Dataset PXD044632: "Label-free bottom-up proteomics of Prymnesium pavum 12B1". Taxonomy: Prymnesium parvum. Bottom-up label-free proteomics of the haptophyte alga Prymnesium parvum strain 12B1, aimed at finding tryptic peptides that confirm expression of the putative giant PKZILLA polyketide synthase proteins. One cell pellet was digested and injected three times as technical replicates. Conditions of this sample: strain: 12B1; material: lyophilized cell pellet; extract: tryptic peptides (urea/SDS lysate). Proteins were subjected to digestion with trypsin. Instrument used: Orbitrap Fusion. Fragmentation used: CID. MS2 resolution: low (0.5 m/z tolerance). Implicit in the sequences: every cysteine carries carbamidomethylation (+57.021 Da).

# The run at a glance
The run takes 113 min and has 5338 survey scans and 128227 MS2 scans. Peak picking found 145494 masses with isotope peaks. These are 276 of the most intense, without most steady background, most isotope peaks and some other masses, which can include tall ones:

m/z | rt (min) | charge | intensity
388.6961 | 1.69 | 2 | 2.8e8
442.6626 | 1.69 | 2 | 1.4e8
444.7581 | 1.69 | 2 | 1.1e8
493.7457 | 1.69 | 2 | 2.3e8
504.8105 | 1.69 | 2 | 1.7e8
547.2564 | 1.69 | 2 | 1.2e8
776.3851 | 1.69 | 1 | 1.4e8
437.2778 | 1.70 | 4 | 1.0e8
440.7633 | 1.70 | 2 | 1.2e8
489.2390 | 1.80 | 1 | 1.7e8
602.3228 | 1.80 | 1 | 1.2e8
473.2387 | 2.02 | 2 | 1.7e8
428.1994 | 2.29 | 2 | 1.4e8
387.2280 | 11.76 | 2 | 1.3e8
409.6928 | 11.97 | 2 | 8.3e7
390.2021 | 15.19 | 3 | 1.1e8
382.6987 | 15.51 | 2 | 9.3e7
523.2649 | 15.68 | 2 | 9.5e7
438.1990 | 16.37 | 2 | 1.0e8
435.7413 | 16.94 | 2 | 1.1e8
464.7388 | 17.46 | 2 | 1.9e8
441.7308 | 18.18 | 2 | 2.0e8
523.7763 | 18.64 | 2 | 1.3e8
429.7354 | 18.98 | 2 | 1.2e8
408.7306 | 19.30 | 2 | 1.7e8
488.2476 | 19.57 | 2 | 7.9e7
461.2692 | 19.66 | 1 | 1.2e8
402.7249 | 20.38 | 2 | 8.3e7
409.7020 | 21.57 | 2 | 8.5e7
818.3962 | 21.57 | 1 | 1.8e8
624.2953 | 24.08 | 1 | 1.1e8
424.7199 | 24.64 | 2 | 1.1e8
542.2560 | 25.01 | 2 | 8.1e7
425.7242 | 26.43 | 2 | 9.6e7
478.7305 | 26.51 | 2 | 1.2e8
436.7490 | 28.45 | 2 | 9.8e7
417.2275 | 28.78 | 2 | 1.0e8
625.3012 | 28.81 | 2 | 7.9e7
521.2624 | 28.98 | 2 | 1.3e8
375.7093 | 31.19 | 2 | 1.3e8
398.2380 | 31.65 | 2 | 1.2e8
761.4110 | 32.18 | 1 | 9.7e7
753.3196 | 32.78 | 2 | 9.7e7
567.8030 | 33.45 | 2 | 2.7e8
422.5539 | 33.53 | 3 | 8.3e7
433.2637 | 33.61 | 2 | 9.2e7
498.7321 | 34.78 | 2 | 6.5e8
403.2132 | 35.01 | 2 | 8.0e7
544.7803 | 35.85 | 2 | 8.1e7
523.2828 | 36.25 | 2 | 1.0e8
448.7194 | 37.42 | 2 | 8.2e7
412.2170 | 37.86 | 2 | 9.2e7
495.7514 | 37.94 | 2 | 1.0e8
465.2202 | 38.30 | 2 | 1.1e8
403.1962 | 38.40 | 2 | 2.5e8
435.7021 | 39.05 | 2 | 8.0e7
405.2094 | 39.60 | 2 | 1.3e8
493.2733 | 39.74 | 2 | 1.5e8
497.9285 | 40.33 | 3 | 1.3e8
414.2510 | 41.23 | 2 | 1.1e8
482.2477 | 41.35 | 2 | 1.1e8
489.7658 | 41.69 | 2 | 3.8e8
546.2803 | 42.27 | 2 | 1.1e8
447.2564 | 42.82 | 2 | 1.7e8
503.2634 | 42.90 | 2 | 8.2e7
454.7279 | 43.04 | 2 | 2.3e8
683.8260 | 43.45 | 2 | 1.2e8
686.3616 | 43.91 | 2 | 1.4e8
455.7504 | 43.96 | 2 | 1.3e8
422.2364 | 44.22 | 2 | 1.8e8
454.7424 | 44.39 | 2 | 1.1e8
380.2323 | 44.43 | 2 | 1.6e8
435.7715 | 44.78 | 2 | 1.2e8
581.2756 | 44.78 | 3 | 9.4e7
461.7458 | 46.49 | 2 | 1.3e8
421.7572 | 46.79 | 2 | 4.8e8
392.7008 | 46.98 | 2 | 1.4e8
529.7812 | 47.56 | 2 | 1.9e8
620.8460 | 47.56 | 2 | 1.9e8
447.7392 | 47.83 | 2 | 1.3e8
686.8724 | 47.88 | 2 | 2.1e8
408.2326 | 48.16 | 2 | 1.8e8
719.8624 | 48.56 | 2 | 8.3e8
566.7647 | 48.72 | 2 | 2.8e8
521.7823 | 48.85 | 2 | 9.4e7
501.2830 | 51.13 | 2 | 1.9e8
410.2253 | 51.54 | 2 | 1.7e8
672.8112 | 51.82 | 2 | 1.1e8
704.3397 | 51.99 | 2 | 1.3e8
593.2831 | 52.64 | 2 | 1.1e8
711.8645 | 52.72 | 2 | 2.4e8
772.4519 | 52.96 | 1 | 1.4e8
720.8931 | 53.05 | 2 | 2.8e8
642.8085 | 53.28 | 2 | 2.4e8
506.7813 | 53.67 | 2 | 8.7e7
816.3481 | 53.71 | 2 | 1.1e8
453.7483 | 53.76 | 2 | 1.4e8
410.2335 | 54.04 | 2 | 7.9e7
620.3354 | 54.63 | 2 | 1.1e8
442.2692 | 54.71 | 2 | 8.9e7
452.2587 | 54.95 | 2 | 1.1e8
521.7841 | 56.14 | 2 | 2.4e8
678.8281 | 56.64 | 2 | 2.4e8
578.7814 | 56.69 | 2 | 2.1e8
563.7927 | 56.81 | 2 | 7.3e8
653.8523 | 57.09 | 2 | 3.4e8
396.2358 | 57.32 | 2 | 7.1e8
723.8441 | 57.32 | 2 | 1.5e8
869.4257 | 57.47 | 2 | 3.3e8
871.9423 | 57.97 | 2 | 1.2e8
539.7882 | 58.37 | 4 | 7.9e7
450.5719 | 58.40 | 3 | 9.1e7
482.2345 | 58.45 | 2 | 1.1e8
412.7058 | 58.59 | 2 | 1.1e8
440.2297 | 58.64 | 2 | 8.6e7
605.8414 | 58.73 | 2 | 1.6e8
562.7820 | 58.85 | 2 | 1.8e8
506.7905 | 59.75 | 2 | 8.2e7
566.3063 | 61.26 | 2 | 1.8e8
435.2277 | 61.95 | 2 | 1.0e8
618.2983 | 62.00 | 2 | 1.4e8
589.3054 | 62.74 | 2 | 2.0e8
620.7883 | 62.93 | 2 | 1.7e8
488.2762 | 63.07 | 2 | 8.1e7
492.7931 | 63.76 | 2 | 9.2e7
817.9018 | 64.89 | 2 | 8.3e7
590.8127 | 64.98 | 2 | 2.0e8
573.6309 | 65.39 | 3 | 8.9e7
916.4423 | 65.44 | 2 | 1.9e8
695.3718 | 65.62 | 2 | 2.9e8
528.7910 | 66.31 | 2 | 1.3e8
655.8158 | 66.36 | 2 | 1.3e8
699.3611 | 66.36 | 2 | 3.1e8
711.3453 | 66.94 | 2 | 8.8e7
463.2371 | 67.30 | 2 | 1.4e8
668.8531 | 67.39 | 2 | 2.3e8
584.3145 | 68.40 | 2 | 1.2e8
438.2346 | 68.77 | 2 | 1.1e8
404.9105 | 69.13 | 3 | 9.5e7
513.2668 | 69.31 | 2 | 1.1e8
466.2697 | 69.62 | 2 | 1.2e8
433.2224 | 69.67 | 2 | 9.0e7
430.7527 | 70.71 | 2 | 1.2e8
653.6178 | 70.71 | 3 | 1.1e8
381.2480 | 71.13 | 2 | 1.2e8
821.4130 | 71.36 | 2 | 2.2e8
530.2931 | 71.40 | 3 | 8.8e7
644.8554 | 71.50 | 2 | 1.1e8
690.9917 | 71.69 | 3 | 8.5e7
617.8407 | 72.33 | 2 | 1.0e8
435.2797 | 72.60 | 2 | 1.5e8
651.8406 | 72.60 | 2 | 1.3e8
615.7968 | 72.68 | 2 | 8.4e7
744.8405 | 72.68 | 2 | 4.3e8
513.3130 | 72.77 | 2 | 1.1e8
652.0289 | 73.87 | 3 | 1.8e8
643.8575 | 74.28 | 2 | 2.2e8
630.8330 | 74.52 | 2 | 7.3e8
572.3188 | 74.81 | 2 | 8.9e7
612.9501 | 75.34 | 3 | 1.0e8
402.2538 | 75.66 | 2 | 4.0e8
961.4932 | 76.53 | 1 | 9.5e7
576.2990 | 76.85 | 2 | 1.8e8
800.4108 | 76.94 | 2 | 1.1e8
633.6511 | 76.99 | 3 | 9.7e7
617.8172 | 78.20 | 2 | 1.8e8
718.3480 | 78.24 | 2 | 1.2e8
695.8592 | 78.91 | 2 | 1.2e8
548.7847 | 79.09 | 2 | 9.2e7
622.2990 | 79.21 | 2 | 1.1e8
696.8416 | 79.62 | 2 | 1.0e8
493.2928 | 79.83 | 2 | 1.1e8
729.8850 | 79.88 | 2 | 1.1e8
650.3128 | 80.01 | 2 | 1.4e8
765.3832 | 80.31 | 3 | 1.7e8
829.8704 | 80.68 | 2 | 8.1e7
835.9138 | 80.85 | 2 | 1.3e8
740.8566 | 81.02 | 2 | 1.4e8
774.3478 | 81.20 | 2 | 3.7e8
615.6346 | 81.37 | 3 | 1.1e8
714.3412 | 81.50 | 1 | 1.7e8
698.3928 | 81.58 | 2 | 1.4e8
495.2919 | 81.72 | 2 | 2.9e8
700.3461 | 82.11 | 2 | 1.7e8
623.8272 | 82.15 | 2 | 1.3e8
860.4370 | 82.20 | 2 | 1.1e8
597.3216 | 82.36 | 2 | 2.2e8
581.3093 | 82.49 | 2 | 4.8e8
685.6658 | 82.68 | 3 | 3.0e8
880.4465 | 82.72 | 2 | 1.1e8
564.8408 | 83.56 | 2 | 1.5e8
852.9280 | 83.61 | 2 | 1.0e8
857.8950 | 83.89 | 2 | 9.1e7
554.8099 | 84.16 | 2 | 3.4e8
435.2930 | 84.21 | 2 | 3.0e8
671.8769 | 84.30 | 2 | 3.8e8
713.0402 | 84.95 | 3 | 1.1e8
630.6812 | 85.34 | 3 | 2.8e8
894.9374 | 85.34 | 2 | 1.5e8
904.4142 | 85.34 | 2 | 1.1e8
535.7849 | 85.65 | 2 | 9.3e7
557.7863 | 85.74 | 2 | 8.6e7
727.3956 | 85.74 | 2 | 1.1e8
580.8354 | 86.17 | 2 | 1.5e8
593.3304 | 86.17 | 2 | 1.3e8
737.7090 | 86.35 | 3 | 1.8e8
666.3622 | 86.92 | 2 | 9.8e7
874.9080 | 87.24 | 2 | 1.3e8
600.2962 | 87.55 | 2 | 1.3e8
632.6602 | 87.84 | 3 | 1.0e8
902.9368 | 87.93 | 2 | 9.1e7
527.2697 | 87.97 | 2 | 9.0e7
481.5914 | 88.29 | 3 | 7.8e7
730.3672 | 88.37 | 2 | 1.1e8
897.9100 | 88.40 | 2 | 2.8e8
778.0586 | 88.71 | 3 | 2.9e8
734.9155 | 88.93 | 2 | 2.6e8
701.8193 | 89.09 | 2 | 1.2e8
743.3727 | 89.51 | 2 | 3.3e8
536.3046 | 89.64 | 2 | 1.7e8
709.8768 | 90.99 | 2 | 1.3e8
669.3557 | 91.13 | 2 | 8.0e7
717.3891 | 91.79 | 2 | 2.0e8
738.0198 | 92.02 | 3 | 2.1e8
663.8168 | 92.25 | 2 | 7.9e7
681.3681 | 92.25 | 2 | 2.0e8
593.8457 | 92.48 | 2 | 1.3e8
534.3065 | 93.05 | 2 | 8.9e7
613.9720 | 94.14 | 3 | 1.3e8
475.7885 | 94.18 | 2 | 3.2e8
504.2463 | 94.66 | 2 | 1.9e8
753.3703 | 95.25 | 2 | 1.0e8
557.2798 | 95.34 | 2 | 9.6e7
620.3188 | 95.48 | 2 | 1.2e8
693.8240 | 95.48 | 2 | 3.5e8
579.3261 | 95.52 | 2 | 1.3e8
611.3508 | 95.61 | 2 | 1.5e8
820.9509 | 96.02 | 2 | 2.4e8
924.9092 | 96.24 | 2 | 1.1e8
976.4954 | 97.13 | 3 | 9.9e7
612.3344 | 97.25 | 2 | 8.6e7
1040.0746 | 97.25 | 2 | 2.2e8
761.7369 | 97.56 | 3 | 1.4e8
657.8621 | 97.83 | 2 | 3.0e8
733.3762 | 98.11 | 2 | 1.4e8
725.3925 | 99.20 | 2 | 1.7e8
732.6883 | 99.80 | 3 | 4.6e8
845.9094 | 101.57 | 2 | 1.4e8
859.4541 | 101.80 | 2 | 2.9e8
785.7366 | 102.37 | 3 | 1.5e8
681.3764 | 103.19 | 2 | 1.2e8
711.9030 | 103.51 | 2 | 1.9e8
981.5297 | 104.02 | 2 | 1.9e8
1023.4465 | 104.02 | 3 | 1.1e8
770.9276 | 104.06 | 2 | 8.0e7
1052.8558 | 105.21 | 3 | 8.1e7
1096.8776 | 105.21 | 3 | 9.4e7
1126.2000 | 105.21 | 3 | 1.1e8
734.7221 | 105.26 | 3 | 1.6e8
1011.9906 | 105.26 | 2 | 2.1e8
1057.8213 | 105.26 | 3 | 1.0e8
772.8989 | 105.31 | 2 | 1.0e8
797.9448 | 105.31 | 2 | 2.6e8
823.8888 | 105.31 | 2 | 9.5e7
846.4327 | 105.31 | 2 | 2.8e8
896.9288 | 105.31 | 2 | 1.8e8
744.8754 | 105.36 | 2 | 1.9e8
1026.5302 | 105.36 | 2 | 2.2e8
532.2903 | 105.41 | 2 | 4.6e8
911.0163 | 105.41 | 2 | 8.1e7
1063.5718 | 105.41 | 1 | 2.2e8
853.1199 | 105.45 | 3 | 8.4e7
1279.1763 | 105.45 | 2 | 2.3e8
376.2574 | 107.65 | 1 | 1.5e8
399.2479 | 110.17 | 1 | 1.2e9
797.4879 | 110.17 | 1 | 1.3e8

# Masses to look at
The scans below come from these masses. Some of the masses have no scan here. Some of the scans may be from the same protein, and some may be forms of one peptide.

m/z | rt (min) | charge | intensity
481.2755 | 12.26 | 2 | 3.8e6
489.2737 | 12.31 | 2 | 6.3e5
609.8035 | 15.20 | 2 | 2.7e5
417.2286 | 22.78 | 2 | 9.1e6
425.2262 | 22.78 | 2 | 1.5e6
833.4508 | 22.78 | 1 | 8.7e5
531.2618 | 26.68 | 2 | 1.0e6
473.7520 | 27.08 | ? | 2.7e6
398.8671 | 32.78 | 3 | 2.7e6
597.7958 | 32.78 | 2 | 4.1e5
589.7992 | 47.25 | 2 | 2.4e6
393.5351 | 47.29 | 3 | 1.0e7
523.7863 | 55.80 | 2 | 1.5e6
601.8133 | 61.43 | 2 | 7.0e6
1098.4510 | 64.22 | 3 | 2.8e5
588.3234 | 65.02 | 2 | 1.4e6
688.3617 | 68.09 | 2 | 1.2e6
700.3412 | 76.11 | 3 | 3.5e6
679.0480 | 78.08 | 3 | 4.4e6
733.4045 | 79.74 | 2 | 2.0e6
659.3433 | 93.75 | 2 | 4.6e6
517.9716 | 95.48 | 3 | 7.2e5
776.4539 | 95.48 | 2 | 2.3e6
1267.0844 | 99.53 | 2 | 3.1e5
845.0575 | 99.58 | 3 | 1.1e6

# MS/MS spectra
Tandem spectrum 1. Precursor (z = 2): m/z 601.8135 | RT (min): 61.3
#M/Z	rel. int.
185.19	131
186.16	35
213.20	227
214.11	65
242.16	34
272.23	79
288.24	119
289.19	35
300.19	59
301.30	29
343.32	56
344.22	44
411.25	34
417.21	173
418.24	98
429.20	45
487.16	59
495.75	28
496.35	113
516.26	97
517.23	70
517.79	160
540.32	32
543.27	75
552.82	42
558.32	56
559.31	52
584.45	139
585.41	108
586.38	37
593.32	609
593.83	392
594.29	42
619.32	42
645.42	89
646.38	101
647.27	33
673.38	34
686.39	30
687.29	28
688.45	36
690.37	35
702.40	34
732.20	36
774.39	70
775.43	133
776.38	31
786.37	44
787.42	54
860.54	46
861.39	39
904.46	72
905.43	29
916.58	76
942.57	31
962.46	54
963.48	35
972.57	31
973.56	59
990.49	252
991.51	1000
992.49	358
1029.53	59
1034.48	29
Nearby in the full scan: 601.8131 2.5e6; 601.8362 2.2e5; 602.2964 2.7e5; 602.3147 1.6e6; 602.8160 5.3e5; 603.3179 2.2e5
Best hit: VLSEEEVELR
Estimated probability: 99%
Source protein: Fibronectin type-III domain-containing protein (AB1Y20_021569, A0AB34JLW6)
Peak assignments: a2 at 185.19, b2 at 213.20, a3 at 272.23, y2 at 288.24, b3 at 300.19, b4-H2O at 411.25, y3 at 417.21, b4 at 429.20, y8²⁺ at 495.75, y4 at 516.26, b5-H2O at 540.32, b5 at 558.32, y5 at 645.42, b6 at 687.29, y6 at 774.39, b7 at 786.37, y8-H2O at 972.57, y8-NH3 at 973.56, y8 at 990.49

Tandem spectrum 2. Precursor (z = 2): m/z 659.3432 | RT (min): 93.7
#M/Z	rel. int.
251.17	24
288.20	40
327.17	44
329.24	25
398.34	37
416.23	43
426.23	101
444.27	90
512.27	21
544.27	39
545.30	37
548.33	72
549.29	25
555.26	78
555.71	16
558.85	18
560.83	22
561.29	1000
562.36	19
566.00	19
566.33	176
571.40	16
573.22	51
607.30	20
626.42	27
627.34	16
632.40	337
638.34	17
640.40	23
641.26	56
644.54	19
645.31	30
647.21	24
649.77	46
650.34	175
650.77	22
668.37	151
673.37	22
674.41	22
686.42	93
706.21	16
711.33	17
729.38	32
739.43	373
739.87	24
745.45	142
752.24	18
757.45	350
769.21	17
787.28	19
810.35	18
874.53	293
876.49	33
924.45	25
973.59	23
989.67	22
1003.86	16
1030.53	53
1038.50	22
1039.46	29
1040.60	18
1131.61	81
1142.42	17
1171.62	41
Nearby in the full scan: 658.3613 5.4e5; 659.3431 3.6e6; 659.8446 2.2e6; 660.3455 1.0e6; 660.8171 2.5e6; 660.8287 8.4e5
Best hit: SVTGVELAPWMK
Estimated probability: 99%
Source protein: Fibronectin type-III domain-containing protein (AB1Y20_021569, A0AB34JLW6)
Peak assignments: b3 at 288.20, b4-H2O at 327.17, a5 at 416.23, b5-H2O at 426.23, b5 at 444.27, y4-NH3 at 544.27, b6-H2O at 555.26, y4 at 561.29, y4 iso1 at 562.36, y10²⁺ at 566.33, b6 at 573.22, y5 at 632.40, p-H2O²⁺ at 650.34, b7-H2O at 668.37, b7 at 686.42, b8-H2O at 739.43, y6 at 745.45, b8 at 757.45, y7 at 874.53, y8 at 973.59, y9 at 1030.53, y10 at 1131.61, b11 at 1171.62

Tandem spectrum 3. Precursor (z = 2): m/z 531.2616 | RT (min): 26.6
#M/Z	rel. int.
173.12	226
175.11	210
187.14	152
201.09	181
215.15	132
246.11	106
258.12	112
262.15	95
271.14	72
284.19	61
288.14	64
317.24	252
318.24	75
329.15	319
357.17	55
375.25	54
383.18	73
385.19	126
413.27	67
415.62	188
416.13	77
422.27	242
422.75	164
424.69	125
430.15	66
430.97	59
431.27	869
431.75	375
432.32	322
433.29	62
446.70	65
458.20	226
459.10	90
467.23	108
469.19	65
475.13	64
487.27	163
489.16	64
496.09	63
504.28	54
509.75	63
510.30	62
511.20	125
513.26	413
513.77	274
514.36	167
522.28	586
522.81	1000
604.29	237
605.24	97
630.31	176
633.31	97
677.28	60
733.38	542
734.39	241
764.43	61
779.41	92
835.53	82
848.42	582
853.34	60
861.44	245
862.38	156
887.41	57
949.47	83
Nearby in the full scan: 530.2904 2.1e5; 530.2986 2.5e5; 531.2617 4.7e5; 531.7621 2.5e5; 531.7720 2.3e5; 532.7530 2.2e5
Best hit: SLQEATDAAR
Estimated probability: 99%
Source protein: Proteasomal ubiquitin receptor ADRM1 (AB1Y20_018243, A0AB34JPD5)
Peak assignments: a2 at 173.12, y1 at 175.11, b2 at 201.09, y2 at 246.11, y3 at 317.24, b3 at 329.15, a4 at 430.15, y8²⁺ at 431.27, b4 at 458.20, b4 iso1 at 459.10, b5-H2O at 511.20, p-H2O²⁺ at 522.28, y6 at 604.29, y6 iso1 at 605.24, b6 at 630.31, y7 at 733.38, y7 iso1 at 734.39, y8 at 861.44, y8 iso1 at 862.38, b9 at 887.41

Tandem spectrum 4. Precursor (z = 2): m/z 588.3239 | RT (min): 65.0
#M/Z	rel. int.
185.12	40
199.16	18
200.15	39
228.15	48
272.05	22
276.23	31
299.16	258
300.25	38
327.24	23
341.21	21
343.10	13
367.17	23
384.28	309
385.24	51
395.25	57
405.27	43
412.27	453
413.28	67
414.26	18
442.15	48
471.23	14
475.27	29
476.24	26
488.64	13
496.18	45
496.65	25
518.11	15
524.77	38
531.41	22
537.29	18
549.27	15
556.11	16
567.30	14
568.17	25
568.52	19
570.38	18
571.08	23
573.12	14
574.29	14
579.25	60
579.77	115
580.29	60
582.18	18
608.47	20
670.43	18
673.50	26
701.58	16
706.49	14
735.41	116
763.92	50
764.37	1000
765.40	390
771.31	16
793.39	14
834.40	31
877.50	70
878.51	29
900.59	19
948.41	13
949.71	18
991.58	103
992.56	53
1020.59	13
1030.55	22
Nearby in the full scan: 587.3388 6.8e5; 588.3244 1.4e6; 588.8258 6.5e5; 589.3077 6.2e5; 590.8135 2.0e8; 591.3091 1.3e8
Best hit: LANLPVYETR
Estimated probability: 99%
Source protein: RNA helicase (AB1Y20_012713, A0AB34IM75)
Peak assignments: b2 at 185.12, y2 at 276.23, b3 at 299.16, a4 at 384.28, b4-NH3 at 395.25, y3 at 405.27, b4 at 412.27, b4 iso1 at 413.28, y4 at 568.17, y6 at 764.37, y6 iso1 at 765.40, y7 at 877.50, y7 iso1 at 878.51, y8 at 991.58, y8 iso1 at 992.56

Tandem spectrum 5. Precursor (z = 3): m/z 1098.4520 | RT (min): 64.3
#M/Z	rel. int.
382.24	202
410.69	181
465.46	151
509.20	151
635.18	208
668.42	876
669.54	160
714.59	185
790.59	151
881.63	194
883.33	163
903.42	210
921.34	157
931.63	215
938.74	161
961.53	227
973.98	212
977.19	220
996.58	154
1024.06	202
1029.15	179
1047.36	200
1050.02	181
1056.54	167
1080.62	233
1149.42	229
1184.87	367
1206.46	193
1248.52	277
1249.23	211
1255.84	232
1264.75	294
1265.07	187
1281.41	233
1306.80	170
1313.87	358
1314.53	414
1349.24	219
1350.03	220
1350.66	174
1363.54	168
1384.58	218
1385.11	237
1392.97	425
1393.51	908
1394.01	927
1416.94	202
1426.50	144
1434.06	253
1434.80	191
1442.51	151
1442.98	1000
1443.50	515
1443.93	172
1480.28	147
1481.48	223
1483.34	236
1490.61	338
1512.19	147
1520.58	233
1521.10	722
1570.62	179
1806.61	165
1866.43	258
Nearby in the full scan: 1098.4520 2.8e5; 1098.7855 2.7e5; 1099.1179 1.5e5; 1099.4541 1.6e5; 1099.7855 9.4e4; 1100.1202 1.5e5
Best hit: GPVGVVSAVDDDDDEDEEDEEEEEPQKPAK plus a sodium ion in place of a proton (+21.982 Da), site not determined
Estimated probability: 40%
Source protein: Uncharacterized protein (AB1Y20_017136, A0AB34IBT8), if the peptide is right
Peak assignments: y6 at 668.42, y6 iso1 at 669.54, y13²⁺ at 790.59, b10 at 881.63, y16²⁺ at 977.19, b11 at 996.58, y10 or b22²⁺ at 1184.87, b23²⁺ at 1249.23, y21-H2O²⁺ at 1255.84, y21²⁺ at 1264.75, y11 or b24²⁺ at 1313.87, y24²⁺ at 1393.51, b26²⁺ at 1426.50, y25²⁺ at 1442.98, b27-H2O²⁺ at 1481.48, y26-H2O²⁺ at 1483.34, y27²⁺ at 1521.10, y28²⁺ at 1570.62

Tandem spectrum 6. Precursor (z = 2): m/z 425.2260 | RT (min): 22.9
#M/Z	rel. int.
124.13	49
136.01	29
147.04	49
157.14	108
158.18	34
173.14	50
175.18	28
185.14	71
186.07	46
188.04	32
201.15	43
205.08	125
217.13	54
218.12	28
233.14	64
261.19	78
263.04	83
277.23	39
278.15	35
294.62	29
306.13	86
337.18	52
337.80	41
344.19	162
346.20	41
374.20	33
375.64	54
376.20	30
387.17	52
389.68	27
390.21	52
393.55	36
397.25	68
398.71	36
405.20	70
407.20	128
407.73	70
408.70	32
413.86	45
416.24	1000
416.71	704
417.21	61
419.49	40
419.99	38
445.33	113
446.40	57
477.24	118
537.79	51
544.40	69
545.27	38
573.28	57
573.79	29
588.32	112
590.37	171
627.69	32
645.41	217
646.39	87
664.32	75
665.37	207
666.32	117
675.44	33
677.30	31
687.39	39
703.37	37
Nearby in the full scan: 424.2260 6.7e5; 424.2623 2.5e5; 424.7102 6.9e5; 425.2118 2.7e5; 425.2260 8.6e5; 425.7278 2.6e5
Best hit: GM[+15.9949]TVVQAK
Estimated probability: 90%
Other contenders: GM[+15.9949]TVQGLK 5%
The fragments do not clearly separate these candidates.
Source protein: Uncharacterized protein (AB1Y20_017136, A0AB34IBT8)
Peak assignments (top candidate): y1 at 147.04, y2-NH3 at 201.15, b2 at 205.08, y2 at 218.12, b3 at 306.13, y3 at 346.20, b4-H2O at 387.17, b4 at 405.20, p-H2O²⁺ at 416.24, y4 at 445.33, y5 at 544.40, y6 at 645.41, y6 iso1 at 646.39, b7 at 703.37

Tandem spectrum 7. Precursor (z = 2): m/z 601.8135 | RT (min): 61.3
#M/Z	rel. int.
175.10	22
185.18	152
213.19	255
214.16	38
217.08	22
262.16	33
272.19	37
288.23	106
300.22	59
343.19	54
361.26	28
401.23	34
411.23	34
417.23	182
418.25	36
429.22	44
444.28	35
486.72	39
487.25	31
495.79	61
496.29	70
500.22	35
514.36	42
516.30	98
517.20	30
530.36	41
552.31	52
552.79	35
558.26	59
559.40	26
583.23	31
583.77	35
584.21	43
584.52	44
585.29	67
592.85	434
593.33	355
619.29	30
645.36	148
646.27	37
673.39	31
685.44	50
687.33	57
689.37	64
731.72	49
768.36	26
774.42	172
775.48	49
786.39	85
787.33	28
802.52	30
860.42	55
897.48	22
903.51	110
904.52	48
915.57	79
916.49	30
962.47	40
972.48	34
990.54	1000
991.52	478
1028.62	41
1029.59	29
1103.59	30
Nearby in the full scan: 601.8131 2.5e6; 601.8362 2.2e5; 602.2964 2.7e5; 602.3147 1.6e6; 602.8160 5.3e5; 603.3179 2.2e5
Same precursor as scan 1 and at about the same time. The peaks in common include scan 1's b7, y2, y3, y4, y5, y6, y8 and y8²⁺.
Best hit: VLSEEEVELR
Estimated probability: 99%
Source protein: Fibronectin type-III domain-containing protein (AB1Y20_021569, A0AB34JLW6)
Peak assignments: y1 at 175.10, a2 at 185.18, b2 at 213.19, a3 at 272.19, y2 at 288.23, b3 at 300.22, a4 at 401.23, b4-H2O at 411.23, y3 at 417.23, y3 iso1 at 418.25, b4 at 429.22, y8²⁺ at 495.79, y4 at 516.30, y4 iso1 at 517.20, y9²⁺ at 552.31, b5 at 558.26, b5 iso1 at 559.40, p-H2O²⁺ at 592.85, y5 at 645.36, y5 iso1 at 646.27, b6 at 687.33, b7-H2O at 768.36, y6 at 774.42, y6 iso1 at 775.48, b7 at 786.39, b7 iso1 at 787.33, b8-H2O at 897.48, y7 at 903.51, y7 iso1 at 904.52, b8 at 915.57, b8 iso1 at 916.49, y8-H2O at 972.48, y8 at 990.54, y8 iso1 at 991.52, b9 at 1028.62, b9 iso1 at 1029.59, y9 at 1103.59

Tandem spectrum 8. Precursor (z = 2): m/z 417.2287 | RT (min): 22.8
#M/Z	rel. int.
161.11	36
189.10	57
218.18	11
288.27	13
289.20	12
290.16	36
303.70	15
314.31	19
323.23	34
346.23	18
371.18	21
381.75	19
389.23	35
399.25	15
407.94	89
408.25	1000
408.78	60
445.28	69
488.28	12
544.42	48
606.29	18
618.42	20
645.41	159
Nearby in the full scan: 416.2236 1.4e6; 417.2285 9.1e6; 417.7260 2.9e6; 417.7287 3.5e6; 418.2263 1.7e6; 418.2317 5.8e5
Against scan 6, the neutral mass is about 15.99 Da lighter. The peaks in common include that scan's y2, y3, y4, y5 and y6. Shifted by that mass: that scan's b2 to 189.10, b3 to 290.16, b4 to 389.23.
Best hit: GMTVVQAK
Estimated probability: 99%
Source protein: Uncharacterized protein (AB1Y20_017136, A0AB34IBT8)
Peak assignments: a2 at 161.11, b2 at 189.10, y2 at 218.18, b3 at 290.16, y6²⁺ at 323.23, y3 at 346.23, b4-H2O at 371.18, b4 at 389.23, p-H2O²⁺ at 408.25, y4 at 445.28, b5 at 488.28, y5 at 544.42, y6 at 645.41

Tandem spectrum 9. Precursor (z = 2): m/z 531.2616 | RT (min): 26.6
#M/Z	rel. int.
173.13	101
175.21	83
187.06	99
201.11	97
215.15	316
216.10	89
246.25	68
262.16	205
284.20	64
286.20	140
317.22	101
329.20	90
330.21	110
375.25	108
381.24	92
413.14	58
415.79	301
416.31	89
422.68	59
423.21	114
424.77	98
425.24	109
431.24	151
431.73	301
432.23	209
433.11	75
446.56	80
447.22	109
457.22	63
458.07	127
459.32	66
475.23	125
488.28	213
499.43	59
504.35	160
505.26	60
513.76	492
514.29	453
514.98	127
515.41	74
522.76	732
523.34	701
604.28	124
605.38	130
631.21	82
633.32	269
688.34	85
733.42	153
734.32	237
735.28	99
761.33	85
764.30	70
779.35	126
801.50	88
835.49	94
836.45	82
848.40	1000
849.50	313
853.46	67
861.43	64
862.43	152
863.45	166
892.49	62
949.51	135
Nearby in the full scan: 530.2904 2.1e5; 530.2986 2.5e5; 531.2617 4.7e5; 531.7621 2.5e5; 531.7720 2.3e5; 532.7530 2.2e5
Same precursor as scan 3 and at about the same time. The peaks in common include that scan's b4, y1, y2, y3, y6, y7, y8 and y8²⁺.
Best hit: SLQEATDAAR
Estimated probability: 99%
Source protein: Proteasomal ubiquitin receptor ADRM1 (AB1Y20_018243, A0AB34JPD5)
Peak assignments: a2 at 173.13, y1 at 175.21, b2 at 201.11, y2 at 246.25, y3 at 317.22, b3 at 329.20, y8²⁺ at 431.24, y4 at 432.23, y4 iso1 at 433.11, b4 at 458.07, y6 at 604.28, y7 at 733.42, y8 at 861.43

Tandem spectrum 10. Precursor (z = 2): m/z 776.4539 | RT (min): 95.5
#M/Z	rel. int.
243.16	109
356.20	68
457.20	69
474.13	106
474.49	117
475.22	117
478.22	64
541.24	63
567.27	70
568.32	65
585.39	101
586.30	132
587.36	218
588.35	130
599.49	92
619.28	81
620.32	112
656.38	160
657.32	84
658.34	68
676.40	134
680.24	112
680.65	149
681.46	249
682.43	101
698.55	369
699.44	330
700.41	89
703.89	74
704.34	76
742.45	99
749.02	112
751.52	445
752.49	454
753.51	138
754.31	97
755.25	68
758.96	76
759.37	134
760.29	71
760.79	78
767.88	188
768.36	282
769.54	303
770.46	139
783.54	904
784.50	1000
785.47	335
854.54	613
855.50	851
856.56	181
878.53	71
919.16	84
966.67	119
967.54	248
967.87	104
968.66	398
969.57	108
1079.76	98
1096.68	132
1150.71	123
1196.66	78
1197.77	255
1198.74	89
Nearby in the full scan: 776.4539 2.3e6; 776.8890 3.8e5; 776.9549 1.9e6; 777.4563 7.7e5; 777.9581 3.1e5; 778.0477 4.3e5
Best hit: ELITQLAPVLAQQK
Estimated probability: 99%
Source protein: Uncharacterized protein (AB1Y20_020563, A0AB34JU10)
Peak assignments: b2 at 243.16, b3 at 356.20, b5-H2O at 567.27, b5 at 585.39, y5 at 587.36, b6-NH3 at 681.46, b6-NH3 iso1 at 682.43, b6 at 698.55, b7-H2O at 751.52, b7-NH3 at 752.49, b7-NH3 iso1 at 753.51, b7 at 769.54, b7 iso1 at 770.46, y7 at 783.54, y8 at 854.54, y9 at 967.54, y11 at 1196.66

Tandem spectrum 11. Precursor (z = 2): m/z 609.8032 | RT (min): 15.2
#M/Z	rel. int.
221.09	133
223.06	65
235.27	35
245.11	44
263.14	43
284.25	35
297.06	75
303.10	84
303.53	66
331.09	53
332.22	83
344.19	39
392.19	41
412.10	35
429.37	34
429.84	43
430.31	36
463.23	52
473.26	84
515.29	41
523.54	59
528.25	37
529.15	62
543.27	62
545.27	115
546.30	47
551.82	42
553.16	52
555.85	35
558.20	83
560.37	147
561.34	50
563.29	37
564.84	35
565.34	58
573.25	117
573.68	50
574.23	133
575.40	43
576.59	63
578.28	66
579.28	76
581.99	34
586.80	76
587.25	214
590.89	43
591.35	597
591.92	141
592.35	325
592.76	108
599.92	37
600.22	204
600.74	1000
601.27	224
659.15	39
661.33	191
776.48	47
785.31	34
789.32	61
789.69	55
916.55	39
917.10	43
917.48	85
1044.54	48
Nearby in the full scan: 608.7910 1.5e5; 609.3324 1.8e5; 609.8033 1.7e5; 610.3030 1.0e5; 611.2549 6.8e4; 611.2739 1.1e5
Best hit: ATEQQTSGIQR
Estimated probability: 99%
Source protein: Uncharacterized protein (AB1Y20_004129, A0AB34J920)
Peak assignments: b3-H2O at 284.25, y2 at 303.10, b4-H2O at 412.10, b4 at 430.31, y4 at 473.26, y5-NH3 at 543.27, b5 at 558.20, y5 at 560.37, y5 iso1 at 561.34, y10²⁺ at 574.23, p-H2O²⁺ at 600.74, y6 at 661.33, b8-H2O at 785.31, y7 at 789.32, b9 at 916.55, y8 at 917.48, b10 at 1044.54

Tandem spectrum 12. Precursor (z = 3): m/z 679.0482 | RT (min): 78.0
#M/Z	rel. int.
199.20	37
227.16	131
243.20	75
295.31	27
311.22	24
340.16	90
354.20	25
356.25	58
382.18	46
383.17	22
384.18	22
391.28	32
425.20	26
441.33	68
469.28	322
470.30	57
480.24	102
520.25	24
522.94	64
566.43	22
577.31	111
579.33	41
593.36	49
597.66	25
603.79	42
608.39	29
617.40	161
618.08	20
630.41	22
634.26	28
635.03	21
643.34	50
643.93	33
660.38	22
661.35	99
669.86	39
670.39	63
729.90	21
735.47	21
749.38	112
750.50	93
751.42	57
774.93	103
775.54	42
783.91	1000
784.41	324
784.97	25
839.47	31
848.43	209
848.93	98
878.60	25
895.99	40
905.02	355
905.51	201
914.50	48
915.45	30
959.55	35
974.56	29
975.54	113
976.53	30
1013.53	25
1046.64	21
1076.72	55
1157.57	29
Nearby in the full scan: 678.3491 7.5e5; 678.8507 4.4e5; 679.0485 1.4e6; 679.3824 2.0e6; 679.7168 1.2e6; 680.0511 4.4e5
Best hit: LLLEPIAKPTPIATGESER
Estimated probability: 99%
Source protein: RNA helicase (AB1Y20_012713, A0AB34IM75)
Peak assignments: a2 at 199.20, b2 at 227.16, y3 at 391.28, a4 at 441.33, b4 at 469.28, b4 iso1 at 470.30, y9²⁺ at 480.24, y4 at 520.25, b5 at 566.43, y5 at 577.31, y11²⁺ at 579.33, y12²⁺ at 643.34, y6-H2O at 660.38, b6-H2O or y6-NH3 at 661.35, y14²⁺ at 735.47, y7 at 749.38, y15-H2O²⁺ at 774.93, y15²⁺ at 783.91, y16²⁺ at 848.43, b8 at 878.60, y17²⁺ at 905.02, y9 at 959.55, b9 at 975.54, b9 iso1 at 976.53, b10 at 1076.72, y11 at 1157.57

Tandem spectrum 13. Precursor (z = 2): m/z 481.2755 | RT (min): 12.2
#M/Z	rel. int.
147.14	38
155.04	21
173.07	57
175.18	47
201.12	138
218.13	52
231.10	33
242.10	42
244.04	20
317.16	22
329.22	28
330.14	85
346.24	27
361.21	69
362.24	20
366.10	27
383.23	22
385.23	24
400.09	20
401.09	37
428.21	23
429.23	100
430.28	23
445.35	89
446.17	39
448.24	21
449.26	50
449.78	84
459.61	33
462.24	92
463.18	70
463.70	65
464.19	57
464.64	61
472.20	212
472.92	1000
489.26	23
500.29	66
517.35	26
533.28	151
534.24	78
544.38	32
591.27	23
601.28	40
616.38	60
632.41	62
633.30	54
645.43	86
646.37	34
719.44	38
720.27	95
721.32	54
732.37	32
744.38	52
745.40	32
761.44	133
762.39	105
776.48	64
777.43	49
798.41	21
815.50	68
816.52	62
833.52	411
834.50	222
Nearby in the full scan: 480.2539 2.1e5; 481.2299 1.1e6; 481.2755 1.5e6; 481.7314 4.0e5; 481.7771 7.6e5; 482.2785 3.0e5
Relative to scan 8, this peptide measures about 128.09 Da heavier. The peaks in common include that scan's y2, y3, y4, y5 and y6. Moved by the same mass: that scan's b2 to 317.16 (b3 here), b4 to 517.35 (b5 here), b5 to 616.38 (b6 here).
Best hit: KGMTVVQAK
Estimated probability: 99%
Source protein: Uncharacterized protein (AB1Y20_017136, A0AB34IBT8)
Peak assignments: y1 at 147.14, y2 at 218.13, b3 at 317.16, y3-NH3 at 329.22, y3 at 346.24, y4 at 445.35, p-H2O²⁺ at 472.20, b5-NH3 at 500.29, b5 at 517.35, y5 at 544.38, b6 at 616.38, y6 at 645.43, y6 iso1 at 646.37, b7 at 744.38, b7 iso1 at 745.40, y7 at 776.48, b8-NH3 at 798.41, y8 at 833.52, y8 iso1 at 834.50

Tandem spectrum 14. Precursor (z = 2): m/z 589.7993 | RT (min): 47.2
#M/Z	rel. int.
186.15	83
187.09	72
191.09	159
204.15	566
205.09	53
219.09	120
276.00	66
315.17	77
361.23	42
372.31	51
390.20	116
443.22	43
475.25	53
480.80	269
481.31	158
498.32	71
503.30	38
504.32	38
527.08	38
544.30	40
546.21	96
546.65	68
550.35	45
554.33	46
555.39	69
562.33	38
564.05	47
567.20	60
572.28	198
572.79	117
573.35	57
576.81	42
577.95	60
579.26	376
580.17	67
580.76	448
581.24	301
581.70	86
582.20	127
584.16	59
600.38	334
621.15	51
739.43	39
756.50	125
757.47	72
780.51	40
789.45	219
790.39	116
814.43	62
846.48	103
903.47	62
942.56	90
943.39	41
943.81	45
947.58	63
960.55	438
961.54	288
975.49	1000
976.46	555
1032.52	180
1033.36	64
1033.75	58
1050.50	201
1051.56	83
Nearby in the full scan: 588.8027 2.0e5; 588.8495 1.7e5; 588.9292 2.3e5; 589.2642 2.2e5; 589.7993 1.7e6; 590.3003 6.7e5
Best hit: SMGFRPLGEGK
Estimated probability: 99%
Source protein: Uncharacterized protein (AB1Y20_017136, A0AB34IBT8)
Peak assignments: y2-H2O at 186.15, a2 at 191.09, y2 at 204.15, b2 at 219.09, b3 at 276.00, y3-H2O at 315.17, y4 at 390.20, y9²⁺ at 480.80, y5 at 503.30, y10²⁺ at 546.21, b5-NH3 at 562.33, b5 at 579.26, b5 iso1 at 580.17, p-H2O²⁺ at 580.76, y6 at 600.38, y7-NH3 at 739.43, y7 at 756.50, y7 iso1 at 757.47, b7 at 789.45, b7 iso1 at 790.39, b8 at 846.48, y8 at 903.47, y9-H2O at 942.56, y9-H2O iso1 at 943.39, y9 at 960.55, y9 iso1 at 961.54, b9 at 975.49, b9 iso1 at 976.46, b10 at 1032.52, b10 iso1 at 1033.36

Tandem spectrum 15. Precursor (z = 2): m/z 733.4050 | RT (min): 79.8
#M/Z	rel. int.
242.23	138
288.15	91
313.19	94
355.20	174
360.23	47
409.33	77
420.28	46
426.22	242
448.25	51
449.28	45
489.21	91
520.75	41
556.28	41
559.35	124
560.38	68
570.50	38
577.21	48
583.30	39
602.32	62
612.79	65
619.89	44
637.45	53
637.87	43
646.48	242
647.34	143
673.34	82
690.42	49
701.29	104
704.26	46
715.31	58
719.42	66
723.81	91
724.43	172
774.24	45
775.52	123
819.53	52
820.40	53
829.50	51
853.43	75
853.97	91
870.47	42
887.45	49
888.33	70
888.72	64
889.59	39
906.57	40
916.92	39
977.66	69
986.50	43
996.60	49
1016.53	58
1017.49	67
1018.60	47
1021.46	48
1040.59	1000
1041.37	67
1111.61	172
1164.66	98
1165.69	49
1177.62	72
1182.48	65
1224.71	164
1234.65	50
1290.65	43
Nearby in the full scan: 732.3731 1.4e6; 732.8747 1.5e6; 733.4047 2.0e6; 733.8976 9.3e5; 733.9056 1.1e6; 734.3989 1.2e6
Best hit: LQLAPNVGAIEQGR
Estimated probability: 98%
Source protein: RNA helicase (AB1Y20_012713, A0AB34IM75)
Peak assignments: b2 at 242.23, b3 at 355.20, y3 at 360.23, b4-NH3 at 409.33, b4 at 426.22, y4 at 489.21, y10²⁺ at 520.75, y11²⁺ at 556.28, y5 at 602.32, b6 at 637.45, y6 at 673.34, b7-NH3 at 719.42, p-H2O²⁺ at 724.43, b8-H2O at 775.52, y8 at 829.50, b10 at 977.66, y10 at 1040.59, y11 at 1111.61, y12 at 1224.71, b12 at 1234.65

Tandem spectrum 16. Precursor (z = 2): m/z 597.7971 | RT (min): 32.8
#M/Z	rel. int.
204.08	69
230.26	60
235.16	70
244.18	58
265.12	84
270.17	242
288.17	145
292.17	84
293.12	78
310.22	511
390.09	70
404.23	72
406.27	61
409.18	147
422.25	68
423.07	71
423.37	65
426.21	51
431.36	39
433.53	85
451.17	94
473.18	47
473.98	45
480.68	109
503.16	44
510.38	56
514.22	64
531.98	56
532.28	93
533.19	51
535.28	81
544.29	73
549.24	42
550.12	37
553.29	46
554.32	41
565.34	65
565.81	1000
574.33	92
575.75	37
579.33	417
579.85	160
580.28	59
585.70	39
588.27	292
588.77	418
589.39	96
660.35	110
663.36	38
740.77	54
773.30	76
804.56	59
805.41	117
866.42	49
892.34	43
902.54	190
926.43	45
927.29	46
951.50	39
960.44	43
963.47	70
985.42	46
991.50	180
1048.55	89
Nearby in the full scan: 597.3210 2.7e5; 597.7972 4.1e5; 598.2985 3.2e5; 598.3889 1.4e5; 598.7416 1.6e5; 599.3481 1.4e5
Compared with scan 14, this peptide measures about 16.00 Da heavier. The peaks in common include scan 14's y2, y4, y9 and y9²⁺. Moved by the same mass: scan 14's b2 to 235.16, b3 to 292.17, b7 to 805.41, b9 to 991.50, b10 to 1048.55.
Best hit: SM[+15.9949]GFRPLGEGK
Estimated probability: 99%
Source protein: Uncharacterized protein (AB1Y20_017136, A0AB34IBT8)
Peak assignments: y2 at 204.08, b2 at 235.16, b3 at 292.17, y4 at 390.09, y9²⁺ at 480.68, p-H2O²⁺ at 588.77, b7 at 805.41, y9 at 960.44, a9 at 963.47, b9 at 991.50, b10 at 1048.55

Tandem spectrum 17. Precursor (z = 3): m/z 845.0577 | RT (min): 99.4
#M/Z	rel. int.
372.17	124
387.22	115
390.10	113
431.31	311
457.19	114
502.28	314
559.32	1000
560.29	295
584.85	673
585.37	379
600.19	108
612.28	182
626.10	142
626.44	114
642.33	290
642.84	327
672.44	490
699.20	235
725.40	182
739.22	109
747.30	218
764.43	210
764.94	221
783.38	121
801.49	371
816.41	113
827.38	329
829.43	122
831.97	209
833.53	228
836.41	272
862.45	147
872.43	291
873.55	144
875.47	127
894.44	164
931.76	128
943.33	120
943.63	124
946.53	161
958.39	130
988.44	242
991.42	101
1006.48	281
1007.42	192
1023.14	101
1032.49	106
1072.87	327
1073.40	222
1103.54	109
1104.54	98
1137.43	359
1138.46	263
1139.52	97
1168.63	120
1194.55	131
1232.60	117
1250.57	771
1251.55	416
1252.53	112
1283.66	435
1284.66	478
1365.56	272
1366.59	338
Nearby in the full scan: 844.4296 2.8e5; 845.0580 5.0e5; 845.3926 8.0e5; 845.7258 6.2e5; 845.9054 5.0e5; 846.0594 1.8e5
Best hit: SSSQPMEQMMIDPQAAELGAGGGLK
Estimated probability: 99%
Source protein: Fibronectin type-III domain-containing protein (AB1Y20_021569, A0AB34JLW6)
Peak assignments: b4-H2O at 372.17, b4 at 390.10, y5 at 431.31, y6 at 502.28, y7 at 559.32, y7 iso1 at 560.29, y13²⁺ at 584.85, b6-H2O at 600.19, y14²⁺ at 642.33, y8 at 672.44, y15²⁺ at 699.20, b7 at 747.30, y16²⁺ at 764.43, y9 at 801.49, y10 at 872.43, y10 iso1 at 873.55, b8 at 875.47, y18²⁺ at 894.44, y11 at 943.63, y19²⁺ at 958.39, b9 at 1006.48, b9 iso1 at 1007.42, y21²⁺ at 1072.87, b10 at 1137.43, b10 iso1 at 1138.46, y13 at 1168.63, b11-H2O at 1232.60, b11 at 1250.57, b11 iso1 at 1251.55, y14 at 1283.66, b12 at 1365.56

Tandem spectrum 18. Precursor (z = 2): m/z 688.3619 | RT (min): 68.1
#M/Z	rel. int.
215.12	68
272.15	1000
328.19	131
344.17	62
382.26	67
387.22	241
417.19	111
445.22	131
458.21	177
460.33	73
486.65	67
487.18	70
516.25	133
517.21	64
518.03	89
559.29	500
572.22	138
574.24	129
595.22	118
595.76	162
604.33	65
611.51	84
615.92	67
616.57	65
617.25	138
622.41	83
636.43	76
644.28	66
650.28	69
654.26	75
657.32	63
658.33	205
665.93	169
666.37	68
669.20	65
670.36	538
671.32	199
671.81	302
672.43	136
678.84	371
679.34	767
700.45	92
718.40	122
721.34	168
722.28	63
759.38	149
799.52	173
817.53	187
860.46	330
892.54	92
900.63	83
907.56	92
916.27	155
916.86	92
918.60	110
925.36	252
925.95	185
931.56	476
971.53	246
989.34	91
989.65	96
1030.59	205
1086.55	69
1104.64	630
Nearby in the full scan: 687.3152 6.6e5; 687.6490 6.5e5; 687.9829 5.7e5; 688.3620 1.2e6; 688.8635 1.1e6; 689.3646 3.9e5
Best hit: MTLVATTVTADPR
Estimated probability: 99%
Source protein: Proteasomal ubiquitin receptor ADRM1 (AB1Y20_018243, A0AB34JPD5)
Peak assignments: b2-H2O at 215.12, y2 at 272.15, b3-H2O at 328.19, y3 at 387.22, a4 at 417.19, b4 at 445.22, y4 at 458.21, b5 at 516.25, y5 at 559.29, b6 at 617.25, y6 at 658.33, p-H2O²⁺ at 679.34, b7-H2O at 700.45, b7 at 718.40, y7 at 759.38, b8-H2O at 799.52, b8 at 817.53, y8 at 860.46, b9 at 918.60, y9 at 931.56, b10-H2O at 971.53, b10 at 989.65, y10 at 1030.59, b11-H2O at 1086.55, b11 at 1104.64

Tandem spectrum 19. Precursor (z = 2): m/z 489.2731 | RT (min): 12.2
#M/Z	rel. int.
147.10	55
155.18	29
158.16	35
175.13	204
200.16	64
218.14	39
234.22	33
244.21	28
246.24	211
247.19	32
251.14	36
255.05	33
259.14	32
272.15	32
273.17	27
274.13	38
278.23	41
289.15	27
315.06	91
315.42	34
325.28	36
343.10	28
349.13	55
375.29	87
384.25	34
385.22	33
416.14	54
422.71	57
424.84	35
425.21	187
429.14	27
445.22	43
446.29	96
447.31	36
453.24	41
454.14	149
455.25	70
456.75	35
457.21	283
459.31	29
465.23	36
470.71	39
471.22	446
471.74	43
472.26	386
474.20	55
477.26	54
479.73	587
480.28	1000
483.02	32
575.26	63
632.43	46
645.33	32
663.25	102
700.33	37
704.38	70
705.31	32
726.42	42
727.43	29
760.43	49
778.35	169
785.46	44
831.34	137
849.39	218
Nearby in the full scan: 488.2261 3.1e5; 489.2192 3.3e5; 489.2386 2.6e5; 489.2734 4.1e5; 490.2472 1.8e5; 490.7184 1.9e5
Against scan 13, the neutral mass is about 16.00 Da heavier. Recurring here: that scan's y1, y2, y4 and y6. Moved by the same mass: that scan's b6 to 632.43, b7 to 760.43, y8 to 849.39.
Best hit: KGM[+15.9949]TVVQAK
Estimated probability: 99%
Source protein: Uncharacterized protein (AB1Y20_017136, A0AB34IBT8)
Peak assignments: y1 at 147.10, a2 at 158.16, y2-H2O at 200.16, y2 at 218.14, b3-H2O at 315.06, y8²⁺ at 425.21, y4 at 445.22, p-H2O²⁺ at 480.28, b6 at 632.43, y6 at 645.33, b7 at 760.43, b8 at 831.34, y8 at 849.39

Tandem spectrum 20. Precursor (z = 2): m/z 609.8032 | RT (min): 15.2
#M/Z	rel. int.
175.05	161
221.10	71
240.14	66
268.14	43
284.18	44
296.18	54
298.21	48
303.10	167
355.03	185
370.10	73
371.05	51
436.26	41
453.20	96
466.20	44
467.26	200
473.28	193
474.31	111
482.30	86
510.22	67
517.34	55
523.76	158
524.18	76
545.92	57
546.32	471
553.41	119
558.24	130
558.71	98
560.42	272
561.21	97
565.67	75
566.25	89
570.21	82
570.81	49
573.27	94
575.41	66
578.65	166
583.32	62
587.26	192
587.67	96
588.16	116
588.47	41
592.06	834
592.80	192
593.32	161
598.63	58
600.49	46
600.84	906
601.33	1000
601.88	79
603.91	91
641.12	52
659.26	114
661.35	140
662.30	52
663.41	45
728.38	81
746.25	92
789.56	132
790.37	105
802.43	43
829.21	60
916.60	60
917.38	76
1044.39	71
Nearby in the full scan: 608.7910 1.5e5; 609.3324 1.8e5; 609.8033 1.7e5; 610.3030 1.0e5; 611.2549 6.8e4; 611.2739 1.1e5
The same precursor as scan 11 and at about the same time. The peaks in common include scan 11's b9, b10, y2, y4, y5, y6, y7 and y8.
Best hit: ATEQQTSGIQR
Estimated probability: 99%
Source protein: Uncharacterized protein (AB1Y20_004129, A0AB34J920)
Peak assignments: y1 at 175.05, b3-H2O at 284.18, y2 at 303.10, y4 at 473.28, y9²⁺ at 523.76, b5 at 558.24, y5 at 560.42, p-H2O²⁺ at 600.84, b6 at 659.26, y6 at 661.35, y6 iso1 at 662.30, b7-H2O at 728.38, b7 at 746.25, y7 at 789.56, b9 at 916.60, y8 at 917.38, b10 at 1044.39

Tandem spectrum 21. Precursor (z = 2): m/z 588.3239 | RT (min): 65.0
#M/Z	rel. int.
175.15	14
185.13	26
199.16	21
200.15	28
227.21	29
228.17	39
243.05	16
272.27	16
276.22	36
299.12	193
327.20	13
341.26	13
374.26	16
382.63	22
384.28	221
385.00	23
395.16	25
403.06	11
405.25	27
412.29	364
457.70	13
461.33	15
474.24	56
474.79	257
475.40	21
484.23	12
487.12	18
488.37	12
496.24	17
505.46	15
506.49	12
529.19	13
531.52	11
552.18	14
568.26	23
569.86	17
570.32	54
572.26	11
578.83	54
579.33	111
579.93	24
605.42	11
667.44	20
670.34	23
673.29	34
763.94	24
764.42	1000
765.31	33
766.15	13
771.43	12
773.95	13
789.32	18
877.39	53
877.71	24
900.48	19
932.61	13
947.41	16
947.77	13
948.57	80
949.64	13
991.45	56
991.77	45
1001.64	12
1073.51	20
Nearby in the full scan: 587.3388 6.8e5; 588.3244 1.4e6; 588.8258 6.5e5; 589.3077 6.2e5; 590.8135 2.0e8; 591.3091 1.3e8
Same precursor as scan 4 and at about the same time. The peaks in common include that scan's b3, b4, y2, y3, y4, y6, y7 and y8.
Best hit: LANLPVYETR
Estimated probability: 99%
Source protein: RNA helicase (AB1Y20_012713, A0AB34IM75)
Peak assignments: b2 at 185.13, y2 at 276.22, b3 at 299.12, y6²⁺ at 382.63, a4 at 384.28, b4-NH3 at 395.16, y3 at 405.25, b4 at 412.29, y4 at 568.26, p-H2O²⁺ at 579.33, y6 at 764.42, y6 iso1 at 765.31, y7 at 877.39, y8 at 991.45

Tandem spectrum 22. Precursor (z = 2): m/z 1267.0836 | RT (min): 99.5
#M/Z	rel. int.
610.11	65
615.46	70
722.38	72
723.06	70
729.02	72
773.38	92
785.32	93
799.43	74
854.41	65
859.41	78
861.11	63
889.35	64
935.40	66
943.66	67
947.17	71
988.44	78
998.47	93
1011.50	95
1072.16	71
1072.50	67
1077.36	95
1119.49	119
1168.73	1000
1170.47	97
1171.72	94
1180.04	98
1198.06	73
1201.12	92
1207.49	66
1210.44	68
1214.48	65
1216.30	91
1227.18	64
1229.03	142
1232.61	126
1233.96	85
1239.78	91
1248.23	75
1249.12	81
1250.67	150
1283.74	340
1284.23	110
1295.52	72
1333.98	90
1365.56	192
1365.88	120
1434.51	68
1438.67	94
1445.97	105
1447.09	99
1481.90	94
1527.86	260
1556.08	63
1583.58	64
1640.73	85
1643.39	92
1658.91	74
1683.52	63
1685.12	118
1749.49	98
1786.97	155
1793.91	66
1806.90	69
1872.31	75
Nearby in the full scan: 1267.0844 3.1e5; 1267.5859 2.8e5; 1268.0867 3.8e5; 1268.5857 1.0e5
Same neutral mass as scan 17, in a different charge state and at about the same time. The peaks in common include that scan's b11, b12, y11, y13, y14 and y21²⁺.
Best hit: SSSQPMEQMMIDPQAAELGAGGGLK
Estimated probability: 90%
Source protein: Fibronectin type-III domain-containing protein (AB1Y20_021569, A0AB34JLW6)
Peak assignments: y11 at 943.66, b9-H2O at 988.44, y21²⁺ at 1072.50, b10-H2O at 1119.49, y13 at 1168.73, y23²⁺ at 1180.04, b11-H2O at 1232.61, b11 at 1250.67, y14 at 1283.74, b12 at 1365.56, y16 at 1527.86, y17 at 1658.91, y18 at 1786.97

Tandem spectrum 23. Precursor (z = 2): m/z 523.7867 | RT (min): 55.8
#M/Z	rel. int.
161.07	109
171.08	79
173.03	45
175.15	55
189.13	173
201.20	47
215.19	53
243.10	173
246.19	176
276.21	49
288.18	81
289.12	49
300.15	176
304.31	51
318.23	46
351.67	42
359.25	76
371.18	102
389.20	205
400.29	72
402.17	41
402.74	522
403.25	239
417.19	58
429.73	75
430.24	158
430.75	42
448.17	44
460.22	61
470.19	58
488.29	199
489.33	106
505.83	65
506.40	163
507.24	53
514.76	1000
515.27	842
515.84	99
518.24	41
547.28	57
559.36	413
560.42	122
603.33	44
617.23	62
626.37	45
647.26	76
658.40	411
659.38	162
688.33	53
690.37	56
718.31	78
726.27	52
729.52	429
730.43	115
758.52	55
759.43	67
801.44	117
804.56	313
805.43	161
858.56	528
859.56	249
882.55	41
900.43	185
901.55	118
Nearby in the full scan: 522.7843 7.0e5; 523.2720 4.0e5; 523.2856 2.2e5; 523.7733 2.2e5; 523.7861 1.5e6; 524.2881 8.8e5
Best hit: STEAVEALVK
Estimated probability: 99%
Source protein: RNA helicase (AB1Y20_012713, A0AB34IM75)
Peak assignments: a2 at 161.07, b2-H2O at 171.08, b2 at 189.13, y2 at 246.19, b3-H2O at 300.15, b3 at 318.23, y3 at 359.25, b4-H2O at 371.18, b4 at 389.20, y4 at 430.24, a5 at 460.22, b5-H2O at 470.19, b5 at 488.29, p-H2O²⁺ at 514.76, y5 at 559.36, y5 iso1 at 560.42, b6 at 617.23, y6 at 658.40, y6 iso1 at 659.38, b7 at 688.33, y7 at 729.52, y7 iso1 at 730.43, b8 at 801.44, y8 at 858.56, y8 iso1 at 859.56, b9-H2O at 882.55, b9 at 900.43, b9 iso1 at 901.55

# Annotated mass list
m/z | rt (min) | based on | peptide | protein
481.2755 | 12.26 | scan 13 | KGMTVVQAK | Uncharacterized protein (A0AB34IBT8)
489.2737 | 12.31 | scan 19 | KGM[+15.9949]TVVQAK | Uncharacterized protein (A0AB34IBT8)
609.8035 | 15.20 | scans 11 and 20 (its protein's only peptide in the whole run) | ATEQQTSGIQR | Uncharacterized protein (A0AB34J920) (rests on one peptide)
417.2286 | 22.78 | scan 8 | GMTVVQAK | Uncharacterized protein (A0AB34IBT8)
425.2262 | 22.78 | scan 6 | GM[+15.9949]TVVQAK | Uncharacterized protein (A0AB34IBT8)
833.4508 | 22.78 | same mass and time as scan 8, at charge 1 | GMTVVQAK | Uncharacterized protein (A0AB34IBT8)
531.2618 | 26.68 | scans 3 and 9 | SLQEATDAAR | Proteasomal ubiquitin receptor ADRM1 (A0AB34JPD5)
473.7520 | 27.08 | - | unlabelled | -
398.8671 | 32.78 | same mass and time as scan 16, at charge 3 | SM[+15.9949]GFRPLGEGK | Uncharacterized protein (A0AB34IBT8)
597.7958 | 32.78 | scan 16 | SM[+15.9949]GFRPLGEGK | Uncharacterized protein (A0AB34IBT8)
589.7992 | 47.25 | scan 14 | SMGFRPLGEGK | Uncharacterized protein (A0AB34IBT8)
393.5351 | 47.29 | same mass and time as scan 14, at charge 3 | SMGFRPLGEGK | Uncharacterized protein (A0AB34IBT8)
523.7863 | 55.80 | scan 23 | STEAVEALVK | RNA helicase (A0AB34IM75)
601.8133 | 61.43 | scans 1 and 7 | VLSEEEVELR | Fibronectin type-III domain-containing protein (A0AB34JLW6)
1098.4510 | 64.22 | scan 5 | GPVGVVSAVDDDDDEDEEDEEEEEPQKPAK plus a sodium ion in place of a proton (+21.982 Da), site not determined (only a guess) | Uncharacterized protein (A0AB34IBT8), if the peptide is right
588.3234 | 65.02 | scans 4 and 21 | LANLPVYETR | RNA helicase (A0AB34IM75)
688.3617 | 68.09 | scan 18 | MTLVATTVTADPR | Proteasomal ubiquitin receptor ADRM1 (A0AB34JPD5)
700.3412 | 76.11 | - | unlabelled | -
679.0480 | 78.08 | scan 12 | LLLEPIAKPTPIATGESER | RNA helicase (A0AB34IM75)
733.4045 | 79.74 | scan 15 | LQLAPNVGAIEQGR | RNA helicase (A0AB34IM75)
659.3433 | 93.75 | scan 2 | SVTGVELAPWMK | Fibronectin type-III domain-containing protein (A0AB34JLW6)
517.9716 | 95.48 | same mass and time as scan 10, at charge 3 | ELITQLAPVLAQQK | Uncharacterized protein (A0AB34JU10)
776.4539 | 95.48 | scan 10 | ELITQLAPVLAQQK | Uncharacterized protein (A0AB34JU10)
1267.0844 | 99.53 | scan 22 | SSSQPMEQMMIDPQAAELGAGGGLK | Fibronectin type-III domain-containing protein (A0AB34JLW6)
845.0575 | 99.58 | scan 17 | SSSQPMEQMMIDPQAAELGAGGGLK | Fibronectin type-III domain-containing protein (A0AB34JLW6)

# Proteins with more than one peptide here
- Scans 1, 2, 7, 17 and 22: 3 peptides of Fibronectin type-III domain-containing protein (AB1Y20_021569, A0AB34JLW6). These scans cover residues 80-91, 111-135 and 138-147 of its 274 residues.
- Scans 3, 9 and 18: 2 peptides of Proteasomal ubiquitin receptor ADRM1 (AB1Y20_018243, A0AB34JPD5). These scans cover residues 24-36 and 374-383 of its 414 residues.
- Scans 4, 12, 15, 21 and 23: 4 peptides of RNA helicase (AB1Y20_012713, A0AB34IM75). These scans cover residues 65-74, 525-543, 713-722 and 1086-1099 of its 1180 residues.
- Scans 6, 8, 13, 14, 16 and 19: 3 peptides of Uncharacterized protein (AB1Y20_017136, A0AB34IBT8). These scans cover residues 668-687 of its 720 residues. Scan 5 may belong here too.